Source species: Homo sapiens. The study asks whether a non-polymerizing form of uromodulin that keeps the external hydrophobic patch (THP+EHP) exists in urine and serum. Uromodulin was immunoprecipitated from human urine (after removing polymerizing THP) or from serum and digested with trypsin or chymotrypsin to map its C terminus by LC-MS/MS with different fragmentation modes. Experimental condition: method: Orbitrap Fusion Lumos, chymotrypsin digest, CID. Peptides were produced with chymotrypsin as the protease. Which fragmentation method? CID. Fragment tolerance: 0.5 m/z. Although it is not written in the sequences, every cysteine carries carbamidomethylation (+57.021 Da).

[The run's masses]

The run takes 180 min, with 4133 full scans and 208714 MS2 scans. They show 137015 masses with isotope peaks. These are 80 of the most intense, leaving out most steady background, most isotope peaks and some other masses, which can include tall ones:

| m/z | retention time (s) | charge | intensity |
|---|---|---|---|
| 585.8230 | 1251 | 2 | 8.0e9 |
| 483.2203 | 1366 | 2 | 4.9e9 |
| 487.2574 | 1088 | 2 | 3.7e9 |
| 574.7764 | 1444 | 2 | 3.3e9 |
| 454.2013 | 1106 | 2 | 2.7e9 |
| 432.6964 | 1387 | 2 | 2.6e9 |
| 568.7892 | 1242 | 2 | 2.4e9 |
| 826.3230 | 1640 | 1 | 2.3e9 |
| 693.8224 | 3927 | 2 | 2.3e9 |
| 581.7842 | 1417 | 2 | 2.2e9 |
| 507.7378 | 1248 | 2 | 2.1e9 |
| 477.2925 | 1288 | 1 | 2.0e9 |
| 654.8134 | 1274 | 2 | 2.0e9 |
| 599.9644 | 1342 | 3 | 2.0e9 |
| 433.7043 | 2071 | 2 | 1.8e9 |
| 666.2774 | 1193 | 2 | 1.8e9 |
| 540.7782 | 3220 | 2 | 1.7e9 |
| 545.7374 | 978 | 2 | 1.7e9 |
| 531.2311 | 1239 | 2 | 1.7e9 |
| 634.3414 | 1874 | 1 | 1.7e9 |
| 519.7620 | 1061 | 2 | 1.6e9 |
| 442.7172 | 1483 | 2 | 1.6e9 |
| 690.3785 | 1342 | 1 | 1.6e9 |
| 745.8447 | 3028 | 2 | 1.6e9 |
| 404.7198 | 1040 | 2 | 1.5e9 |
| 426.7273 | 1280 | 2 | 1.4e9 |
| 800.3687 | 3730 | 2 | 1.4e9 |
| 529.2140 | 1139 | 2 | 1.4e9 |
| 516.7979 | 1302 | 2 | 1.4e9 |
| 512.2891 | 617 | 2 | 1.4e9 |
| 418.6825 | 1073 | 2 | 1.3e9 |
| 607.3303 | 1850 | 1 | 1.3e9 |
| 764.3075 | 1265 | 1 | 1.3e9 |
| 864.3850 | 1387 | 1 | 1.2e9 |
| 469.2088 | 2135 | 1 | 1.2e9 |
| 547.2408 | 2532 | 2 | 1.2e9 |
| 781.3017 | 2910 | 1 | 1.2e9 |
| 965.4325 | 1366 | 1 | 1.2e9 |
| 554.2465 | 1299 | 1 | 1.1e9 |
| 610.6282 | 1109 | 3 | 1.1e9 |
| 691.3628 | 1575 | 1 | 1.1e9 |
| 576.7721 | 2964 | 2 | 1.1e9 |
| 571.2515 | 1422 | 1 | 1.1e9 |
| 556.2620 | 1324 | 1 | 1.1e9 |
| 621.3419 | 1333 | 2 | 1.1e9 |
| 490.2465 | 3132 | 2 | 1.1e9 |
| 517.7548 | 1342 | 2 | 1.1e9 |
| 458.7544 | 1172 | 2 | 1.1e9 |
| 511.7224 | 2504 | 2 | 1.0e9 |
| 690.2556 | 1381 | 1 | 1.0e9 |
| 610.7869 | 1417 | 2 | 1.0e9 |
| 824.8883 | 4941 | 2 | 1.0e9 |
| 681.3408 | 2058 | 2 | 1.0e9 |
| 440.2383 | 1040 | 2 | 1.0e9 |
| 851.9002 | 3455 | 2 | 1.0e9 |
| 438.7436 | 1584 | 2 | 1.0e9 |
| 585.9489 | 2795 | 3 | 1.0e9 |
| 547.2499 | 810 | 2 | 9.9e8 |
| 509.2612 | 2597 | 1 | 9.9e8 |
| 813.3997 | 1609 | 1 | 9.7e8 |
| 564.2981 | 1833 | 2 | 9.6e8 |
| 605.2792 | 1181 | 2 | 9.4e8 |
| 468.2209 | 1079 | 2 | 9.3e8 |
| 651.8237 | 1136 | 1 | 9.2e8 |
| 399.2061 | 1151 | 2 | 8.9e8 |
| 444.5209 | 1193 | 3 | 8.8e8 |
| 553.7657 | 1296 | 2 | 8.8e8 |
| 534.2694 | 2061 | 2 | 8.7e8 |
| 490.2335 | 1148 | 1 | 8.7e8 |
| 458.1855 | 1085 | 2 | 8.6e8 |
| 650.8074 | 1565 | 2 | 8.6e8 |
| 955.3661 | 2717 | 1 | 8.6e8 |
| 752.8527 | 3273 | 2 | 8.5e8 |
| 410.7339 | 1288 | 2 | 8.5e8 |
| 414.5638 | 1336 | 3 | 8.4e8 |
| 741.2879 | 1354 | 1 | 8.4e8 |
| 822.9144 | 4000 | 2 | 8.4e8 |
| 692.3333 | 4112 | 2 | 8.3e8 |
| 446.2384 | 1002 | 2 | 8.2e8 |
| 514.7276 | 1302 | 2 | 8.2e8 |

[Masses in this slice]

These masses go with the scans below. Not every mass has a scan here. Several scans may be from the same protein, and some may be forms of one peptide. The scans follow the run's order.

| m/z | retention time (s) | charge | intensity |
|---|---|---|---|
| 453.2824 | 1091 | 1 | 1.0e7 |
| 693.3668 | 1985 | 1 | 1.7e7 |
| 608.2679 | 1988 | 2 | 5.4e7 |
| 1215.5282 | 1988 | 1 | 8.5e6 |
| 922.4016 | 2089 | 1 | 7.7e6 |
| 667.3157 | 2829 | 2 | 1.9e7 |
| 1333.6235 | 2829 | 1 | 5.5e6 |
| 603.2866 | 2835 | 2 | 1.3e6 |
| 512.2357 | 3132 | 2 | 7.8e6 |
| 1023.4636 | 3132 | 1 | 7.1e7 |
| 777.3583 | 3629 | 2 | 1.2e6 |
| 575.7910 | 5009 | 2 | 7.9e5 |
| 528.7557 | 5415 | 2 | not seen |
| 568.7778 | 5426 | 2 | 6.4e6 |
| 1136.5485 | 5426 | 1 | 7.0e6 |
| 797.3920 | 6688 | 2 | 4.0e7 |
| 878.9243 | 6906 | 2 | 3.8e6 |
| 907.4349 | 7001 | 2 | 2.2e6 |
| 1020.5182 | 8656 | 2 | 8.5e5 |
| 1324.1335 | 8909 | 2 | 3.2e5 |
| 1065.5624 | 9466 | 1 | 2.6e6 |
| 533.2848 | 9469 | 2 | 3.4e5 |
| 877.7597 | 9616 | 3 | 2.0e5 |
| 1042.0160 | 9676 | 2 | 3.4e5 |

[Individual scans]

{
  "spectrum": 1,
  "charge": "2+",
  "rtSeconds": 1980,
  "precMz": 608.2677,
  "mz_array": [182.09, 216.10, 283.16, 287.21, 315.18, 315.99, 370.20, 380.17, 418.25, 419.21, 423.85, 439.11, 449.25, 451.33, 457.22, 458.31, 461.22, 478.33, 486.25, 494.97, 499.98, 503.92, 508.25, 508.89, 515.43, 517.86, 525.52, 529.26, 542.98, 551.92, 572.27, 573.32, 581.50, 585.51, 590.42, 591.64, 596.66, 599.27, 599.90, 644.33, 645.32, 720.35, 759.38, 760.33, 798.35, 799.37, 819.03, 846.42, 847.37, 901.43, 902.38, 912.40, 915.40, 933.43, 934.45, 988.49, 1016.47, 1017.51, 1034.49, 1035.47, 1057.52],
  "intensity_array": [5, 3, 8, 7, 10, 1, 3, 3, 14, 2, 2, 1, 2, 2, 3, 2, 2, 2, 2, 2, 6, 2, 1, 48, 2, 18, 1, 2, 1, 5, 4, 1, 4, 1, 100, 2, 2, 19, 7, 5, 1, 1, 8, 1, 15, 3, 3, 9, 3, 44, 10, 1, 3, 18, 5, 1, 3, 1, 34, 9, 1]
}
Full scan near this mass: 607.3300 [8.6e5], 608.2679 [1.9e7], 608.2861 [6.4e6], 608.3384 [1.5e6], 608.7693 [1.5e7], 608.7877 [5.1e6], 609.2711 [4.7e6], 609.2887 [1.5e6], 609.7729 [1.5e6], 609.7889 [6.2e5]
Candidates, best first:
* RFNPEDSSTY [99%]
Protein: Pepsin A-4 (PGA4, P0DJD7) (or a close relative)
Annotated peaks:
y1	182.09
y2	283.16
b2-NH3	287.21
y3	370.20
b6^2	380.17
b3	418.25
b3 isotope	419.21
y4	457.22
b9-H2O^2	508.89
b4	515.43
b9^2	517.86
y5	572.27
y5 isotope	573.32
p-H2O^2	599.27
b5	644.33
b5 isotope	645.32
b6	759.38
b6 isotope	760.33
y7	798.35
y7 isotope	799.37
b7	846.42
b7 isotope	847.37
b8-H2O	915.40
b8	933.43
b8 isotope	934.45
b9-H2O	1016.47
b9	1034.49
b9 isotope	1035.47

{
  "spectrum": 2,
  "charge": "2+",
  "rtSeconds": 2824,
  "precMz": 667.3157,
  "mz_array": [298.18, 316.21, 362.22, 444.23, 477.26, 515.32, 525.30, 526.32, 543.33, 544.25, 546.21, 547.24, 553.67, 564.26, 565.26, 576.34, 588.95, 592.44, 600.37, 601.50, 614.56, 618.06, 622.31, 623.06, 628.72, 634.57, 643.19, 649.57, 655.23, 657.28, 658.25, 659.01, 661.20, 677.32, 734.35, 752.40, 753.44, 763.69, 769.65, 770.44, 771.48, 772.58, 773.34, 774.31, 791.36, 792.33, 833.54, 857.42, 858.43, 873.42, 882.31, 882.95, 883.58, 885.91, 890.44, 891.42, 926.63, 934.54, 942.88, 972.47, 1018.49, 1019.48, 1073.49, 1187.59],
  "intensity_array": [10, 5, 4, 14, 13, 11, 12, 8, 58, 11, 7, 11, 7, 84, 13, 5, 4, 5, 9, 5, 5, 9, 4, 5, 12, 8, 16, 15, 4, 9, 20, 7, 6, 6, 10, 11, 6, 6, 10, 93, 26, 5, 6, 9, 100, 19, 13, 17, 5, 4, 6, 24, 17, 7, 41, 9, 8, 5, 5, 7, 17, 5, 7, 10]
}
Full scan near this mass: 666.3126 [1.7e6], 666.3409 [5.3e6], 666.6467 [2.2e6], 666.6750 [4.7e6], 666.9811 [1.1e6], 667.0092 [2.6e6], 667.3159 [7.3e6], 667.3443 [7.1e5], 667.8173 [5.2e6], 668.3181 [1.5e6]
Candidates, best first:
* DTVQVGGISDTNQ [99%]
Protein: Pepsin A-4 (PGA4, P0DJD7) (or a close relative)
Annotated peaks:
b3-H2O	298.18
b3	316.21
y3	362.22
b4	444.23
y4	477.26
a5	515.32
b5-H2O	525.30
b5	543.33
b5 isotope	544.25
y5-H2O	546.21
y5-NH3	547.24
y5	564.26
y5 isotope	565.26
b6	600.37
b7	657.28
p-H2O^2	658.25
y6	677.32
y7	734.35
b8-H2O	752.40
b8	770.44
b8 isotope	771.48
y8-H2O	773.34
y8-NH3	774.31
y8	791.36
y8 isotope	792.33
b9	857.42
b9 isotope	858.43
y9-NH3	873.42
y9	890.44
y9 isotope	891.42
b10	972.47
y10	1018.49
y10 isotope	1019.48
b11	1073.49
b12	1187.59

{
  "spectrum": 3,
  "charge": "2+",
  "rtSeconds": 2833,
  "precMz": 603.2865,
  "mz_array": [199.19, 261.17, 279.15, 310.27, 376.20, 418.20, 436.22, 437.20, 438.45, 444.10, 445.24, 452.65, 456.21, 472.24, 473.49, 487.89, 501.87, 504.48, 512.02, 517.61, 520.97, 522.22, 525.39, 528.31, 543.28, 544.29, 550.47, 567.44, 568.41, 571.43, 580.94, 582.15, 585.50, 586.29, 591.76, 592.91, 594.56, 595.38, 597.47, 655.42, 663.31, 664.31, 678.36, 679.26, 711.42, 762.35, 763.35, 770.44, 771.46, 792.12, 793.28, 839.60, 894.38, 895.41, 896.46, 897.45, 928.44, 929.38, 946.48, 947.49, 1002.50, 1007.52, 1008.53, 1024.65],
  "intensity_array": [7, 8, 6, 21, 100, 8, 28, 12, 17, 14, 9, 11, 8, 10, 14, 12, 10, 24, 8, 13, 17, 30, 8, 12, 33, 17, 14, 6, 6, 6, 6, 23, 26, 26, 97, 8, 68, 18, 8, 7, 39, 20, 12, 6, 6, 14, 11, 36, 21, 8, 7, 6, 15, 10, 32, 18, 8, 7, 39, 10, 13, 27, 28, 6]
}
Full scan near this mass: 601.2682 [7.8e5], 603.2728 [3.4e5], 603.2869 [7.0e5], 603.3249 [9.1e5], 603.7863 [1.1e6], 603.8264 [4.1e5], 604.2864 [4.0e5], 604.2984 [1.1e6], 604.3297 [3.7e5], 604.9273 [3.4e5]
Relative to scan 2, this peptide measures about 128.06 Da lighter. The peaks in common include that scan's b4, b5 and b8. Moved by the same mass: that scan's y5 to 436.22 (y4 here), y8 to 663.31 (y7 here), y9 to 762.35 (y8 here).
Candidates, best first:
* DTVQVGGISDTN [75%]
Protein: Pepsin A-4 (PGA4, P0DJD7) (or a close relative), if the peptide is right
Annotated peaks:
b2-H2O	199.19
y4-H2O	418.20
y4	436.22
b4	444.10
b5-H2O	525.39
b5	543.28
p-H2O^2	594.56
y7	663.31
y7 isotope	664.31
y8	762.35
b8	770.44
b8 isotope	771.46
b9-H2O	839.60

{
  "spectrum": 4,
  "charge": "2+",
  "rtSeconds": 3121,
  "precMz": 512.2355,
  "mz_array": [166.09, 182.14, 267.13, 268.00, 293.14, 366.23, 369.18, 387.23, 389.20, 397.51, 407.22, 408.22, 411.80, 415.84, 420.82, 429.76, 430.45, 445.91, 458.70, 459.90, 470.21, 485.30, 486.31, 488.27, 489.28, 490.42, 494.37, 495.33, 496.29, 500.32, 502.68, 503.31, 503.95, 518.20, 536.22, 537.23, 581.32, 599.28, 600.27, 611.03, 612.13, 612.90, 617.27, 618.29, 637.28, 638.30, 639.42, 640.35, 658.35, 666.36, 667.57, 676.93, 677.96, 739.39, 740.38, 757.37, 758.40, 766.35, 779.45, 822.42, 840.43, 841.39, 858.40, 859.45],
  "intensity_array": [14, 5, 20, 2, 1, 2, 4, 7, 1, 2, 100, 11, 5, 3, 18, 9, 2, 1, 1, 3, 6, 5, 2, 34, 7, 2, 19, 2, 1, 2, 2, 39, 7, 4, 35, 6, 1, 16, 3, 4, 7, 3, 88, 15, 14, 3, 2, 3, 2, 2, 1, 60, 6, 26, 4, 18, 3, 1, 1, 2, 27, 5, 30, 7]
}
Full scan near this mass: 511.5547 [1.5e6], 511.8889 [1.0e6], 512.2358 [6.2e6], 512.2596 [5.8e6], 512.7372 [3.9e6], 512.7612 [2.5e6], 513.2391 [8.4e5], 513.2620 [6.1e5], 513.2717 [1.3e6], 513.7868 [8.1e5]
Candidates, best first:
* GLSETEPGSF [99%]
Protein: Pepsin A-4 (PGA4, P0DJD7) (or a close relative)
Annotated peaks:
y1	166.09
b4-H2O	369.18
b4	387.23
y4	407.22
y4 isotope	408.22
b5-H2O	470.21
b5	488.27
b5 isotope	489.28
p-H2O^2	503.31
y5-H2O	518.20
y5	536.22
y5 isotope	537.23
b6-H2O	599.28
b6-H2O isotope	600.27
b6	617.27
b6 isotope	618.29
y6	637.28
y6 isotope	638.30
b9-H2O	840.43
b9-H2O isotope	841.39
b9	858.40
b9 isotope	859.45

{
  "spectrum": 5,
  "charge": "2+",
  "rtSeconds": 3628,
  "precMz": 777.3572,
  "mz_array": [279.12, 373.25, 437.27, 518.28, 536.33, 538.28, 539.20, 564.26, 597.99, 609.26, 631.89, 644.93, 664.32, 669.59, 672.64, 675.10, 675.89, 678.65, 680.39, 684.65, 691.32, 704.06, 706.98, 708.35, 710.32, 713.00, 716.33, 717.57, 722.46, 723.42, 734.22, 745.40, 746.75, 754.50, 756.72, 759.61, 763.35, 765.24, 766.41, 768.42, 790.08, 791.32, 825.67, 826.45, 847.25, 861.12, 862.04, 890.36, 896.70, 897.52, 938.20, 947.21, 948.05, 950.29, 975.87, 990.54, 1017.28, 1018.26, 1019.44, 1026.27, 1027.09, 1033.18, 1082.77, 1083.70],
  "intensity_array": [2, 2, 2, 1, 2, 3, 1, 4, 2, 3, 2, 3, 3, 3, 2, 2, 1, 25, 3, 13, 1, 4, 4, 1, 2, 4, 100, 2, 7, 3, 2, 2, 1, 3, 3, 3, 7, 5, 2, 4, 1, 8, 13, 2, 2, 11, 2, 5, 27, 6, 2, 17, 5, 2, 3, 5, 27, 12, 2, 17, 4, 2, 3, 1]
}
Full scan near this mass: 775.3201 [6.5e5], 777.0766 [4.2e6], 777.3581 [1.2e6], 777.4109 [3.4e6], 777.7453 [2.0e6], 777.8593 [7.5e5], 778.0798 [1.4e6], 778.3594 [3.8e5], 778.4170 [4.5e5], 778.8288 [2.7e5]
Against scan 2, this peptide measures about 220.08 Da heavier. Recurring here: that scan's y5, y7, y8 and y9. Shifted by that mass: that scan's b3 to 536.33 (b5 here), b4 to 664.32 (b6 here), b5 to 763.35 (b7 here), b8 to 990.54 (b10 here).
Candidates, best first:
* GYDTVQVGGISDTNQ [90%]
Protein: Pepsin A-4 (PGA4, P0DJD7) (or a close relative)
Annotated peaks:
b4	437.27
b5	536.33
y5	564.26
b6	664.32
y7-H2O	716.33
y7	734.22
b7	763.35
p-H2O^2	768.42
y8	791.32
y9	890.36
b10	990.54

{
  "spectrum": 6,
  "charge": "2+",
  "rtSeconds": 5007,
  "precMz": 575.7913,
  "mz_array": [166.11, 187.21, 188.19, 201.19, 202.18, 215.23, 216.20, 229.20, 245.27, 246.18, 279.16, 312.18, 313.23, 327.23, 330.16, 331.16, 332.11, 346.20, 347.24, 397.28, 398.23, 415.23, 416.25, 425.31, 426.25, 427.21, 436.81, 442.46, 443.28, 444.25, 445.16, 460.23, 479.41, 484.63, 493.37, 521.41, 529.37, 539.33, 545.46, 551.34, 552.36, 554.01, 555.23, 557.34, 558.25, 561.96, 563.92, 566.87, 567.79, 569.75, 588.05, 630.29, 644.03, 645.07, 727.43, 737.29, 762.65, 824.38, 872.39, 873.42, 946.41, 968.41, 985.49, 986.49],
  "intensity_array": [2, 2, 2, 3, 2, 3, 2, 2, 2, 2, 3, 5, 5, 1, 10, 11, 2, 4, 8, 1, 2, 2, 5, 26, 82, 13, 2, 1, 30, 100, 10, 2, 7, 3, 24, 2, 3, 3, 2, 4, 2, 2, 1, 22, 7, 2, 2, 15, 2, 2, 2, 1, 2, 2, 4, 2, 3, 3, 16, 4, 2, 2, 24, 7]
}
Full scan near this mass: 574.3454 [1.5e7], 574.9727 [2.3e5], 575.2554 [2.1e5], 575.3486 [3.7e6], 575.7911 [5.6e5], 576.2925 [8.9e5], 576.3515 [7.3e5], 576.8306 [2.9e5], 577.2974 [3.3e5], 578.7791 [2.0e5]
Candidates, best first:
* VGGISDTNQIF [90%]
Protein: Pepsin A-4 (PGA4, P0DJD7) (or a close relative)
Annotated peaks:
y1	166.11
y2	279.16
y4	521.41
b6	529.37
p-H2O^2	566.87
b8-NH3	727.43
y7	824.38
b9	872.39
b9 isotope	873.42
b10	985.49
b10 isotope	986.49

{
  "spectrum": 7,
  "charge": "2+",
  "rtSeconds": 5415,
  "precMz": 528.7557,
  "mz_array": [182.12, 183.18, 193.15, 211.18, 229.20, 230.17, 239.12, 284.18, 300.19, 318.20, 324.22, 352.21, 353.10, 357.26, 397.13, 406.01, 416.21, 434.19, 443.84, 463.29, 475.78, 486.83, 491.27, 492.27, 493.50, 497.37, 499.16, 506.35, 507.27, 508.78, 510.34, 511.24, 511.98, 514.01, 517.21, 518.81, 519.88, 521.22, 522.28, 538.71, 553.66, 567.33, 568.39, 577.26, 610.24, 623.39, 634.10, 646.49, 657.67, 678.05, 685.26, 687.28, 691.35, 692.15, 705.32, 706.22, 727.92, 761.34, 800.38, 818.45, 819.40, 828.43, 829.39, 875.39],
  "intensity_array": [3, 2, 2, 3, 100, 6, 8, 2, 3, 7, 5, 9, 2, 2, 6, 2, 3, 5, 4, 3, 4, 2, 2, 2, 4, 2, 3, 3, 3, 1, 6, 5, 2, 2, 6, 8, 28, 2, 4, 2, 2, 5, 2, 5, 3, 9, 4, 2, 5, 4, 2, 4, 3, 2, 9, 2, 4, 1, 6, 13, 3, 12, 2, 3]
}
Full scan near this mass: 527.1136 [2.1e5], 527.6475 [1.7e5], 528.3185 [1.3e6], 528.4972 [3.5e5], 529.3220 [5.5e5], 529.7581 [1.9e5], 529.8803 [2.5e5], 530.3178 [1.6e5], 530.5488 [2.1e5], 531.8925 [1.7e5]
Candidates, best first:
* GTGSMTGILGY [99%]
Protein: Pepsin A-4 (PGA4, P0DJD7) (or a close relative)
Annotated peaks:
y1	182.12
y2	239.12
y3	352.21
y3 isotope	353.10
b5-H2O	416.21
b5	434.19
b6-H2O	517.21
p-H2O^2	519.88
y5	522.28
y6	623.39
b8-H2O	687.28
b8	705.32
b8 isotope	706.22
b9-H2O	800.38
b9	818.45
b9 isotope	819.40
b10	875.39

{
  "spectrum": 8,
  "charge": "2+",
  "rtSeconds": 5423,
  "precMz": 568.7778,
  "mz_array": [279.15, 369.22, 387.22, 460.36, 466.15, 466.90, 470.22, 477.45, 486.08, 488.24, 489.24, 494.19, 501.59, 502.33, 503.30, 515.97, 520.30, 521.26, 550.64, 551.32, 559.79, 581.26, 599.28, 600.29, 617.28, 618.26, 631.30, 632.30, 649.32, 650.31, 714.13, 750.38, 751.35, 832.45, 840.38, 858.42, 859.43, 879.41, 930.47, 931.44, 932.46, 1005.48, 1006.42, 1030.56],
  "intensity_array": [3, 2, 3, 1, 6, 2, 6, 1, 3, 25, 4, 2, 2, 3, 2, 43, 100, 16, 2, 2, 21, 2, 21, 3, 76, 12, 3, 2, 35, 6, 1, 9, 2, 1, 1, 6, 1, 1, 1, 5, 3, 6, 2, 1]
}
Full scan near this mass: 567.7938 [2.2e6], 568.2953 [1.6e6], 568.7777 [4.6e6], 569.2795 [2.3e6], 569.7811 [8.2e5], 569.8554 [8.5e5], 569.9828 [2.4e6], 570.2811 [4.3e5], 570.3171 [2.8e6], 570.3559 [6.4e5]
Compared with scan 4, the neutral mass is about 113.08 Da heavier. The peaks in common include scan 4's b4, b5, b6 and b9. Shifted by that mass: scan 4's y1 to 279.15 (y2 here), y4 to 520.30 (y5 here), y5 to 649.32 (y6 here), y6 to 750.38 (y7 here).
Candidates, best first:
* GLSETEPGSFL [99%]
Protein: Pepsin A-4 (PGA4, P0DJD7) (or a close relative)
Annotated peaks:
y2	279.15
b4-H2O	369.22
b4	387.22
b5-H2O	470.22
b5	488.24
b5 isotope	489.24
y5-H2O	502.33
y5	520.30
y5 isotope	521.26
p-H2O^2	559.79
b6-H2O	599.28
b6	617.28
b6 isotope	618.26
y6-H2O	631.30
y6	649.32
y6 isotope	650.31
y7	750.38
y7 isotope	751.35
b9-H2O	840.38
b9	858.42
b9 isotope	859.43
b10	1005.48
b10 isotope	1006.42

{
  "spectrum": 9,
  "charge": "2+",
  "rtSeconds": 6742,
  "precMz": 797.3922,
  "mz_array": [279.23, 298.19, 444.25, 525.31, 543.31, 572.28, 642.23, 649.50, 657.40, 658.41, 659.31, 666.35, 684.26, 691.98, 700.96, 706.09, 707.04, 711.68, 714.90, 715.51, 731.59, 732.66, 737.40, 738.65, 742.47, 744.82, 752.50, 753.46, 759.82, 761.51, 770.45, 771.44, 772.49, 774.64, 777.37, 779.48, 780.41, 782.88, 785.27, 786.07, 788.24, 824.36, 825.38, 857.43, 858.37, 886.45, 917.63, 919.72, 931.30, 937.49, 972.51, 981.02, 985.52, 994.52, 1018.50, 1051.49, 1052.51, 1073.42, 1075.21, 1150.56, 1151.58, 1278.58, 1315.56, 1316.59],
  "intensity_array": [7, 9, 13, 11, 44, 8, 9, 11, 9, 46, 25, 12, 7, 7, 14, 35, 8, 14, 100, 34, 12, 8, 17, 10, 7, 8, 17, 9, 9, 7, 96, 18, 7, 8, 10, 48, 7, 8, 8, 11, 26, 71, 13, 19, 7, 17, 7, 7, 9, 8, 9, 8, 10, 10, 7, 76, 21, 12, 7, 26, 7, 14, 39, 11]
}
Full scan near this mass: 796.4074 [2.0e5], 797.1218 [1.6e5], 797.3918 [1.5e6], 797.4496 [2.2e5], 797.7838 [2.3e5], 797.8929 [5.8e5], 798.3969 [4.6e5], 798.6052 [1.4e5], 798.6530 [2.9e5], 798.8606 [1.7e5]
Compared with scan 2, this peptide measures about 260.15 Da heavier. Shared peaks include scan 2's b4, b5, b7, b8, b9, b10 and b11. Shifted by that mass: scan 2's y4 to 737.40 (y6 here), y5 to 824.36 (y7 here), y6 to 937.49 (y8 here), y7 to 994.52 (y9 here), y8 to 1051.49 (y10 here).
Candidates, best first:
* DTVQVGGISDTNQIF [99%]
Protein: Pepsin A-4 (PGA4, P0DJD7) (or a close relative)
Annotated peaks:
y2	279.23
b3-H2O	298.19
b4	444.25
b5-H2O	525.31
b5	543.31
a6	572.28
b7	657.40
y6	737.40
a8	742.47
b8	770.45
b8 isotope	771.44
p-H2O^2	788.24
y7	824.36
y7 isotope	825.38
b9	857.43
b9 isotope	858.37
y8	937.49
b10	972.51
y9	994.52
y10	1051.49
y10 isotope	1052.51
b11	1073.42
y11	1150.56
y11 isotope	1151.58
y12	1278.58
b13	1315.56
b13 isotope	1316.59

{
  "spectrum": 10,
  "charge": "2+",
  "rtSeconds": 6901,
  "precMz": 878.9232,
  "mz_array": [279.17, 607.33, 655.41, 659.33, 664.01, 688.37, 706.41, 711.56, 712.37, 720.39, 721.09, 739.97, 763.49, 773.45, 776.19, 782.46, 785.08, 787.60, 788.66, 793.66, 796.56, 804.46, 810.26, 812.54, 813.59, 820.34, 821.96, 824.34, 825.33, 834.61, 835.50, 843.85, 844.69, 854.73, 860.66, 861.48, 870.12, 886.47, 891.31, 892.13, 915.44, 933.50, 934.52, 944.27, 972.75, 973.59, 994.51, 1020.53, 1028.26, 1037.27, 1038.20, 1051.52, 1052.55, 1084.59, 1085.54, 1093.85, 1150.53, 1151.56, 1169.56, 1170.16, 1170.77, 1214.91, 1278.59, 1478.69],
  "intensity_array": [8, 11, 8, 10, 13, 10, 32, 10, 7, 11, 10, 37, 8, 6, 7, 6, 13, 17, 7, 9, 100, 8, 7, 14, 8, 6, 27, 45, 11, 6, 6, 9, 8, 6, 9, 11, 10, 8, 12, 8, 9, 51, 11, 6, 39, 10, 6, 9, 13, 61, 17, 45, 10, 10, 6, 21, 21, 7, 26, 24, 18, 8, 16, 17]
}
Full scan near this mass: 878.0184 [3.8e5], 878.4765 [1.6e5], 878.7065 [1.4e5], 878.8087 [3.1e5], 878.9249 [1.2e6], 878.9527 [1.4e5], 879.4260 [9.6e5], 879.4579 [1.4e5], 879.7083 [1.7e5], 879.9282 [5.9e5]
Against scan 9, this peptide measures about 163.06 Da heavier. Recurring here: scan 9's y7, y9, y10, y11 and y12. Shifted by that mass: scan 9's b4 to 607.33 (b5 here), b5 to 706.41 (b6 here), b7 to 820.34 (b8 here), b8 to 933.50 (b9 here), b9 to 1020.53 (b10 here).
Candidates, best first:
* YDTVQVGGISDTNQIF [95%]
Protein: Pepsin A-4 (PGA4, P0DJD7) (or a close relative)
Annotated peaks:
y2 or b2	279.17
b5	607.33
b6-H2O	688.37
b6	706.41
y6-NH3	720.39
b7	763.49
b8	820.34
y7	824.34
y7 isotope	825.33
p-H2O^2	870.12
b9-H2O	915.44
b9	933.50
b9 isotope	934.52
y9	994.51
b10	1020.53
y10	1051.52
y10 isotope	1052.55
y11	1150.53
y11 isotope	1151.56
y12	1278.59
y14 or b14	1478.69

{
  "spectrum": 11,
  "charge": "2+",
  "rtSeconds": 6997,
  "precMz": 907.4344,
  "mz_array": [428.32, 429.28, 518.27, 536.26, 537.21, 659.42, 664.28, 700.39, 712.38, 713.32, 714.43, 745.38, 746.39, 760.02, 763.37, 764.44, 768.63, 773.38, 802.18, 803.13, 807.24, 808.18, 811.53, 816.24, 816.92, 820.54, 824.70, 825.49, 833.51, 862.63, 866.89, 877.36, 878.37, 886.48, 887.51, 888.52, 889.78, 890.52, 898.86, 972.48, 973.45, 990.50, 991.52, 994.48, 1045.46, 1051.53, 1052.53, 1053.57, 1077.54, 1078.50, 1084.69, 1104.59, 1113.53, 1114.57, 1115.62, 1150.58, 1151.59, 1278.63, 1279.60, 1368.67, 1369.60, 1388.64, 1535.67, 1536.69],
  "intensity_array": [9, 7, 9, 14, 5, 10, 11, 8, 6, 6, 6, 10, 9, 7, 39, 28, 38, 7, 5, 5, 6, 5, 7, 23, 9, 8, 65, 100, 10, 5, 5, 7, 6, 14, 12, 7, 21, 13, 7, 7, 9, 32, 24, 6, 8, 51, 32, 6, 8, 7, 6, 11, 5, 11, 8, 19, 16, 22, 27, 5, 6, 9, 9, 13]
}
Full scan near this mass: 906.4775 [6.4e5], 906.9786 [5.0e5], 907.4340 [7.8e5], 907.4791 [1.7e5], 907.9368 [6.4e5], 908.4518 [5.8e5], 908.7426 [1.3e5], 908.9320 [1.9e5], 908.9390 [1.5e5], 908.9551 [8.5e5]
Relative to scan 10, this peptide measures about 57.02 Da heavier. The peaks in common include scan 10's y9, y10, y11 and y12. Moved by the same mass: scan 10's b5 to 664.28 (b6 here), b6 to 763.37 (b7 here), b7 to 820.54 (b8 here), b8 to 877.36 (b9 here), b9 to 990.50 (b10 here).
Candidates, best first:
* GYDTVQVGGISDTNQIF [99%]
Protein: Pepsin A-4 (PGA4, P0DJD7) (or a close relative)
Annotated peaks:
b5-H2O	518.27
b5	536.26
b5 isotope	537.21
b6	664.28
b7-H2O	745.38
b7	763.37
b8	820.54
b9	877.36
b10-H2O	972.48
b10-NH3	973.45
b10	990.50
b10 isotope	991.52
y9	994.48
y10	1051.53
y10 isotope	1052.53
b11	1077.54
b11 isotope	1078.50
y11	1150.58
y11 isotope	1151.59
y12	1278.63
b15	1535.67

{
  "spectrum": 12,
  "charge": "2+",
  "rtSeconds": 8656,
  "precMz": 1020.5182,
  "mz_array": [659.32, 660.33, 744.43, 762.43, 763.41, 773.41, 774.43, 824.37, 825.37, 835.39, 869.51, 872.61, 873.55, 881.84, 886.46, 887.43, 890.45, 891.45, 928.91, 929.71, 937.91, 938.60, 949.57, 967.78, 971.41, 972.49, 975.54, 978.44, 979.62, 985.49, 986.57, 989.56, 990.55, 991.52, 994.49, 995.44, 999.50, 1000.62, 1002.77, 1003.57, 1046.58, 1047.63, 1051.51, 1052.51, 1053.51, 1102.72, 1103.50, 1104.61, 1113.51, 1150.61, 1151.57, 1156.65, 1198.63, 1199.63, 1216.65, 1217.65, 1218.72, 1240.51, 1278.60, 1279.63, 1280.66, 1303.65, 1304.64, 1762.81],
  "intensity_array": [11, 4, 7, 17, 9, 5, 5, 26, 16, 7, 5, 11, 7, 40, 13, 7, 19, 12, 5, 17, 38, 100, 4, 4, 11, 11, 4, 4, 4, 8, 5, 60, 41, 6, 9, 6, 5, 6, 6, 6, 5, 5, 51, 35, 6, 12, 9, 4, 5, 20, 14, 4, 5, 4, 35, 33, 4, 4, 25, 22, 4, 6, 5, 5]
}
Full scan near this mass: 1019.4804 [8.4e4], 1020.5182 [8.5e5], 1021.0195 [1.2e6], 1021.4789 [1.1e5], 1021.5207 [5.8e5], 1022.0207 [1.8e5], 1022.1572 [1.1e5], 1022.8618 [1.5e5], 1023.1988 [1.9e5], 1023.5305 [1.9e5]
Against scan 11, the neutral mass is about 226.17 Da heavier. The peaks in common include that scan's y9, y10, y11 and y12. Moved by the same mass: scan 11's b5 to 762.43 (b7 here), b6 to 890.45 (b8 here), b7 to 989.56 (b9 here), b8 to 1046.58 (b10 here), b10 to 1216.65 (b12 here).
Candidates, best first:
* ILGYDTVQVGGISDTNQIF [90%]
Protein: Pepsin A-4 (PGA4, P0DJD7) (or a close relative)
Annotated peaks:
b7-H2O	744.43
b7	762.43
b7 isotope	763.41
y7	824.37
y7 isotope	825.37
b8-H2O	872.61
b8	890.45
b8 isotope	891.45
b9-H2O	971.41
b9	989.56
b9 isotope	990.55
y9	994.49
y9 isotope	995.44
b10	1046.58
y10	1051.51
y10 isotope	1052.51
y11	1150.61
y11 isotope	1151.57
b12-H2O	1198.63
b12	1216.65
b12 isotope	1217.65
y12	1278.60
y12 isotope	1279.63
b13	1303.65
b13 isotope	1304.64

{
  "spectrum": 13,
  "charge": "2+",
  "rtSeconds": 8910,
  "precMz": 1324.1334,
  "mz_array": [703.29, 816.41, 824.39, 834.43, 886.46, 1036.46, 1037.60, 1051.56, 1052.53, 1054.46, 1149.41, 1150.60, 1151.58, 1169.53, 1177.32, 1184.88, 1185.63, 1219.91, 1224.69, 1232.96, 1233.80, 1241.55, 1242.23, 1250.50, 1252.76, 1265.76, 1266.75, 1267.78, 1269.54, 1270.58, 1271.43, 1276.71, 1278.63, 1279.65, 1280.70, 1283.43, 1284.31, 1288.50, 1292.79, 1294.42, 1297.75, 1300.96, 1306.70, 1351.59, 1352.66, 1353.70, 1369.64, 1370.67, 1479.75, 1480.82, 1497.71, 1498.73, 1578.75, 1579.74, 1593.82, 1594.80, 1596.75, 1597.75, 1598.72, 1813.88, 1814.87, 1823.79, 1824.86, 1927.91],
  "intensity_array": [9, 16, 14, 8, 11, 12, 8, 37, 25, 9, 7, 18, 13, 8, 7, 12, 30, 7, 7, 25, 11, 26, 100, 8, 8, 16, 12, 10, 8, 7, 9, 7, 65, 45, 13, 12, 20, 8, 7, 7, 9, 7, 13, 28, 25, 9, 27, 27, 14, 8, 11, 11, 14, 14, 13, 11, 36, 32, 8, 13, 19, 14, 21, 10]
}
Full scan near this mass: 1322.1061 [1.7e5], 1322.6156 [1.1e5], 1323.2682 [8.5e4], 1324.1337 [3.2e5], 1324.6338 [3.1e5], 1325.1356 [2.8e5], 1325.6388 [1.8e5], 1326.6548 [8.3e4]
Against scan 12, this peptide measures about 607.23 Da heavier. The peaks in common include that scan's y7, y10, y11 and y12. Shifted by that mass: scan 12's b7 to 1369.64 (b14 here), b8 to 1497.71 (b15 here), b9 to 1596.75 (b16 here), b12 to 1823.79 (b19 here).
Candidates, best first:
* GTGSM(ox)TGILGYDTVQVGGISDTNQIF [90%]
Protein: Pepsin A-4 (PGA4, P0DJD7) (or a close relative)
Annotated peaks:
b8-H2O	703.29
b9-H2O	816.41
y7	824.39
b9	834.43
b11-H2O	1036.46
b11-H2O isotope	1037.60
y10	1051.56
y10 isotope	1052.53
b11	1054.46
y11	1150.60
b12	1169.53
b13	1270.58
y12	1278.63
y12 isotope	1279.65
b14-H2O	1351.59
b14-H2O isotope	1352.66
b14	1369.64
b14 isotope	1370.67
b15-H2O	1479.75
b15-H2O isotope	1480.82
b15	1497.71
b15 isotope	1498.73
b16-H2O	1578.75
y15	1593.82
y15 isotope	1594.80
b16	1596.75
b16 isotope	1597.75
y17	1813.88
y17 isotope	1814.87
b19	1823.79

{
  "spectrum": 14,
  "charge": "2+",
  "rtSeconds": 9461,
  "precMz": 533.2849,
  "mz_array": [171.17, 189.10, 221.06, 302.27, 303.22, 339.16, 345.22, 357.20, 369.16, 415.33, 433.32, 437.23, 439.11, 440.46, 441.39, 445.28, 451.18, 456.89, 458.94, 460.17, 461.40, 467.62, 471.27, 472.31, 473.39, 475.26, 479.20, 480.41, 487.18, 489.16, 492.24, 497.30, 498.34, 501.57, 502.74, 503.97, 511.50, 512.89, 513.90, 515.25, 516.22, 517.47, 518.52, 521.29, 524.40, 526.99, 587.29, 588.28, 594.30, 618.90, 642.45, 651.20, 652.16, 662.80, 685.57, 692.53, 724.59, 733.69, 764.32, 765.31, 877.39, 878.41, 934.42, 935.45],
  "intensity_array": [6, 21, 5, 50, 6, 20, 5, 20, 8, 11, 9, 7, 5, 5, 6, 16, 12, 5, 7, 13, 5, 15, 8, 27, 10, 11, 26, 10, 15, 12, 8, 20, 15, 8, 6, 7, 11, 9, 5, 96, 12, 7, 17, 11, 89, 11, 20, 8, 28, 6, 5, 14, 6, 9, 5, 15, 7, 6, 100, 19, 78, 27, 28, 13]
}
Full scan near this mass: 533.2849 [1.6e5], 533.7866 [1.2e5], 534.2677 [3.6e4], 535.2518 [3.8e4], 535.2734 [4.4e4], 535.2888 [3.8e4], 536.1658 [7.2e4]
Candidates, best first:
* YAPFDGILGL [99%]
Protein: Pepsin A-4 (PGA4, P0DJD7) (or a close relative)
Annotated peaks:
y2-H2O	171.17
y2	189.10
y3	302.27
y4	415.33
a4	451.18
y5	472.31
y5 isotope	473.39
b4	479.20
p-H2O^2	524.40
y6	587.29
y6 isotope	588.28
b5	594.30
b6	651.20
b6 isotope	652.16
b7	764.32
b7 isotope	765.31
b8	877.39
b8 isotope	878.41
b9	934.42
b9 isotope	935.45

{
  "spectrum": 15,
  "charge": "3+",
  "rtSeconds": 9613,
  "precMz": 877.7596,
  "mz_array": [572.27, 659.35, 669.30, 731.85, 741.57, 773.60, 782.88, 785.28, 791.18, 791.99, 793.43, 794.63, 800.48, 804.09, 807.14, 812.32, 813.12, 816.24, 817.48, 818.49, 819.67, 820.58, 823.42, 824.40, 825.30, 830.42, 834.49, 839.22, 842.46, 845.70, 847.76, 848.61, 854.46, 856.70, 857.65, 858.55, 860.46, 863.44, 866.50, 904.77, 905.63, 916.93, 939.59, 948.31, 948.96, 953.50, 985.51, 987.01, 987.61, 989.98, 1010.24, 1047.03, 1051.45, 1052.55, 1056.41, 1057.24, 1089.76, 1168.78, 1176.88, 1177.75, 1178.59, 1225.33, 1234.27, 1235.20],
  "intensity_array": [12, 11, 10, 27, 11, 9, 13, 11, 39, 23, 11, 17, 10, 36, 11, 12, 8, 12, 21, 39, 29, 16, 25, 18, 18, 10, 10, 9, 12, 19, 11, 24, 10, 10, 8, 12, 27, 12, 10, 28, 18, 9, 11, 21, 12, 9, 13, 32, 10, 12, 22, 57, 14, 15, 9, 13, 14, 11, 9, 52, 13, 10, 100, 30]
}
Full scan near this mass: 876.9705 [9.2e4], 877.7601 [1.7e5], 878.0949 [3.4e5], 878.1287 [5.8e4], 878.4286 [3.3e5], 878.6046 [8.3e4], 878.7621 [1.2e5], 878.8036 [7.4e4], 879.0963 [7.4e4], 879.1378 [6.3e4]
Candidates, best first:
* GTGSMTGILGYDTVQVGGISDTNQIF [60%]
Protein: Pepsin A-4 (PGA4, P0DJD7) (or a close relative), if the peptide is right
Annotated peaks:
b15^2	741.57
b16^2	791.18
b9	818.49
b19^2	904.77
b20^2	948.31
b22-H2O^2	1047.03
y10	1051.45

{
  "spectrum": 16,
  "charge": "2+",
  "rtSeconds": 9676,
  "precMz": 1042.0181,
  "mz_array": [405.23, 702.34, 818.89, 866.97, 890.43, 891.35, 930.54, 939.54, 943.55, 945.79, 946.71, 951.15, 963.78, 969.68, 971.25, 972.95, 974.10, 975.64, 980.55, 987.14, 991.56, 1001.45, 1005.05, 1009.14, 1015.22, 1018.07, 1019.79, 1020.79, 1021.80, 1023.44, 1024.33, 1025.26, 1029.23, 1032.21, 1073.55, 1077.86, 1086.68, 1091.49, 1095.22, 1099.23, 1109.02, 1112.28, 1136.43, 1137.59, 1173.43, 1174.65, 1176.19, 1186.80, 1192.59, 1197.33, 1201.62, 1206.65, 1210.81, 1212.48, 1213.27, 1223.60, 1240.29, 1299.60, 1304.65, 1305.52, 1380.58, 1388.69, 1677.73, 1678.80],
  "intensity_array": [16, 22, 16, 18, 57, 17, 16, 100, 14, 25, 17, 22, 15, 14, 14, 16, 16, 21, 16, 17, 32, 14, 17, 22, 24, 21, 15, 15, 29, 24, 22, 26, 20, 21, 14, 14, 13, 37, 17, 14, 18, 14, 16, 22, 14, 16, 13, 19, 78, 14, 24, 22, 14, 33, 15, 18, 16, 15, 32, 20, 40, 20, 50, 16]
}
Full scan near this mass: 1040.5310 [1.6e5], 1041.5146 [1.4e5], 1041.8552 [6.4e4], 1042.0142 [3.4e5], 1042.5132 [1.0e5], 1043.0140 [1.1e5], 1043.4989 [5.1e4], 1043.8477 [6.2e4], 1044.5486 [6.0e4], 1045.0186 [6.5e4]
Candidates, best first:
* GLAYPSISSSGATPVFDNIW isolated at M+1 [90%]
Protein: Pepsin A-4 (PGA4, P0DJD7) (or a close relative)
Annotated peaks:
b4	405.23
b7	702.34
y7	890.43
y7 isotope	891.35
y8	991.56
b12-H2O	1073.55
b12	1091.49
b13-H2O	1174.65
b13	1192.59
y11	1206.65
y13	1380.58
b15	1388.69
y16	1677.73
y16 isotope	1678.80

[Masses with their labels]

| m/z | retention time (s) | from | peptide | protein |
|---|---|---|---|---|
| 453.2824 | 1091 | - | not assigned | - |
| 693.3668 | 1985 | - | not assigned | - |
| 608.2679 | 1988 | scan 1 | RFNPEDSSTY | PGA4 (or a close relative) |
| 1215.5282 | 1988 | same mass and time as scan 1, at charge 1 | RFNPEDSSTY | PGA4 (or a close relative) |
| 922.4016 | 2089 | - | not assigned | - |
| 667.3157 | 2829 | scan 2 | DTVQVGGISDTNQ | PGA4 (or a close relative) |
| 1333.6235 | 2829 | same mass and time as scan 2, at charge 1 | DTVQVGGISDTNQ | PGA4 (or a close relative) |
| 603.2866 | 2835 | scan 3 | DTVQVGGISDTN (uncertain) | PGA4 (or a close relative), if the peptide is right |
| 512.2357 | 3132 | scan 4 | GLSETEPGSF | PGA4 (or a close relative) |
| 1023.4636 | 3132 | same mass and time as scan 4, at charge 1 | GLSETEPGSF | PGA4 (or a close relative) |
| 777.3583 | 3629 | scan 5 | GYDTVQVGGISDTNQ | PGA4 (or a close relative) |
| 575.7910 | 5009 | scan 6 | VGGISDTNQIF | PGA4 (or a close relative) |
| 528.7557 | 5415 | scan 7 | GTGSMTGILGY | PGA4 (or a close relative) |
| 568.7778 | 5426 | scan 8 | GLSETEPGSFL | PGA4 (or a close relative) |
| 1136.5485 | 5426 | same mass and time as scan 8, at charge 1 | GLSETEPGSFL | PGA4 (or a close relative) |
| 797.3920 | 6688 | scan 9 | DTVQVGGISDTNQIF | PGA4 (or a close relative) |
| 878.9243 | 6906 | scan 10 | YDTVQVGGISDTNQIF | PGA4 (or a close relative) |
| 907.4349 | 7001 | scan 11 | GYDTVQVGGISDTNQIF | PGA4 (or a close relative) |
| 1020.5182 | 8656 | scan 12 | ILGYDTVQVGGISDTNQIF | PGA4 (or a close relative) |
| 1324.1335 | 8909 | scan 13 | GTGSM(ox)TGILGYDTVQVGGISDTNQIF | PGA4 (or a close relative) |
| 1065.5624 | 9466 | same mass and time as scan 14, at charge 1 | YAPFDGILGL | PGA4 (or a close relative) |
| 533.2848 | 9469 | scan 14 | YAPFDGILGL | PGA4 (or a close relative) |
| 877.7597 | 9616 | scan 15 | GTGSMTGILGYDTVQVGGISDTNQIF (uncertain) | PGA4 (or a close relative), if the peptide is right |
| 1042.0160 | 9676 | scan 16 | GLAYPSISSSGATPVFDNIW isolated at M+1 | PGA4 (or a close relative) |

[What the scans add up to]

- Scans 1, 2, 4, 5, 6, 7, 8, 9, 10, 11, 12, 13, 14 and 16: 14 peptides of Pepsin A-4 (PGA4, P0DJD7). These scans cover residues 117-126, 138-174 and 176-203 of its 388 residues. Each could also come from a close relative. Scans 3 and 15 may belong here too.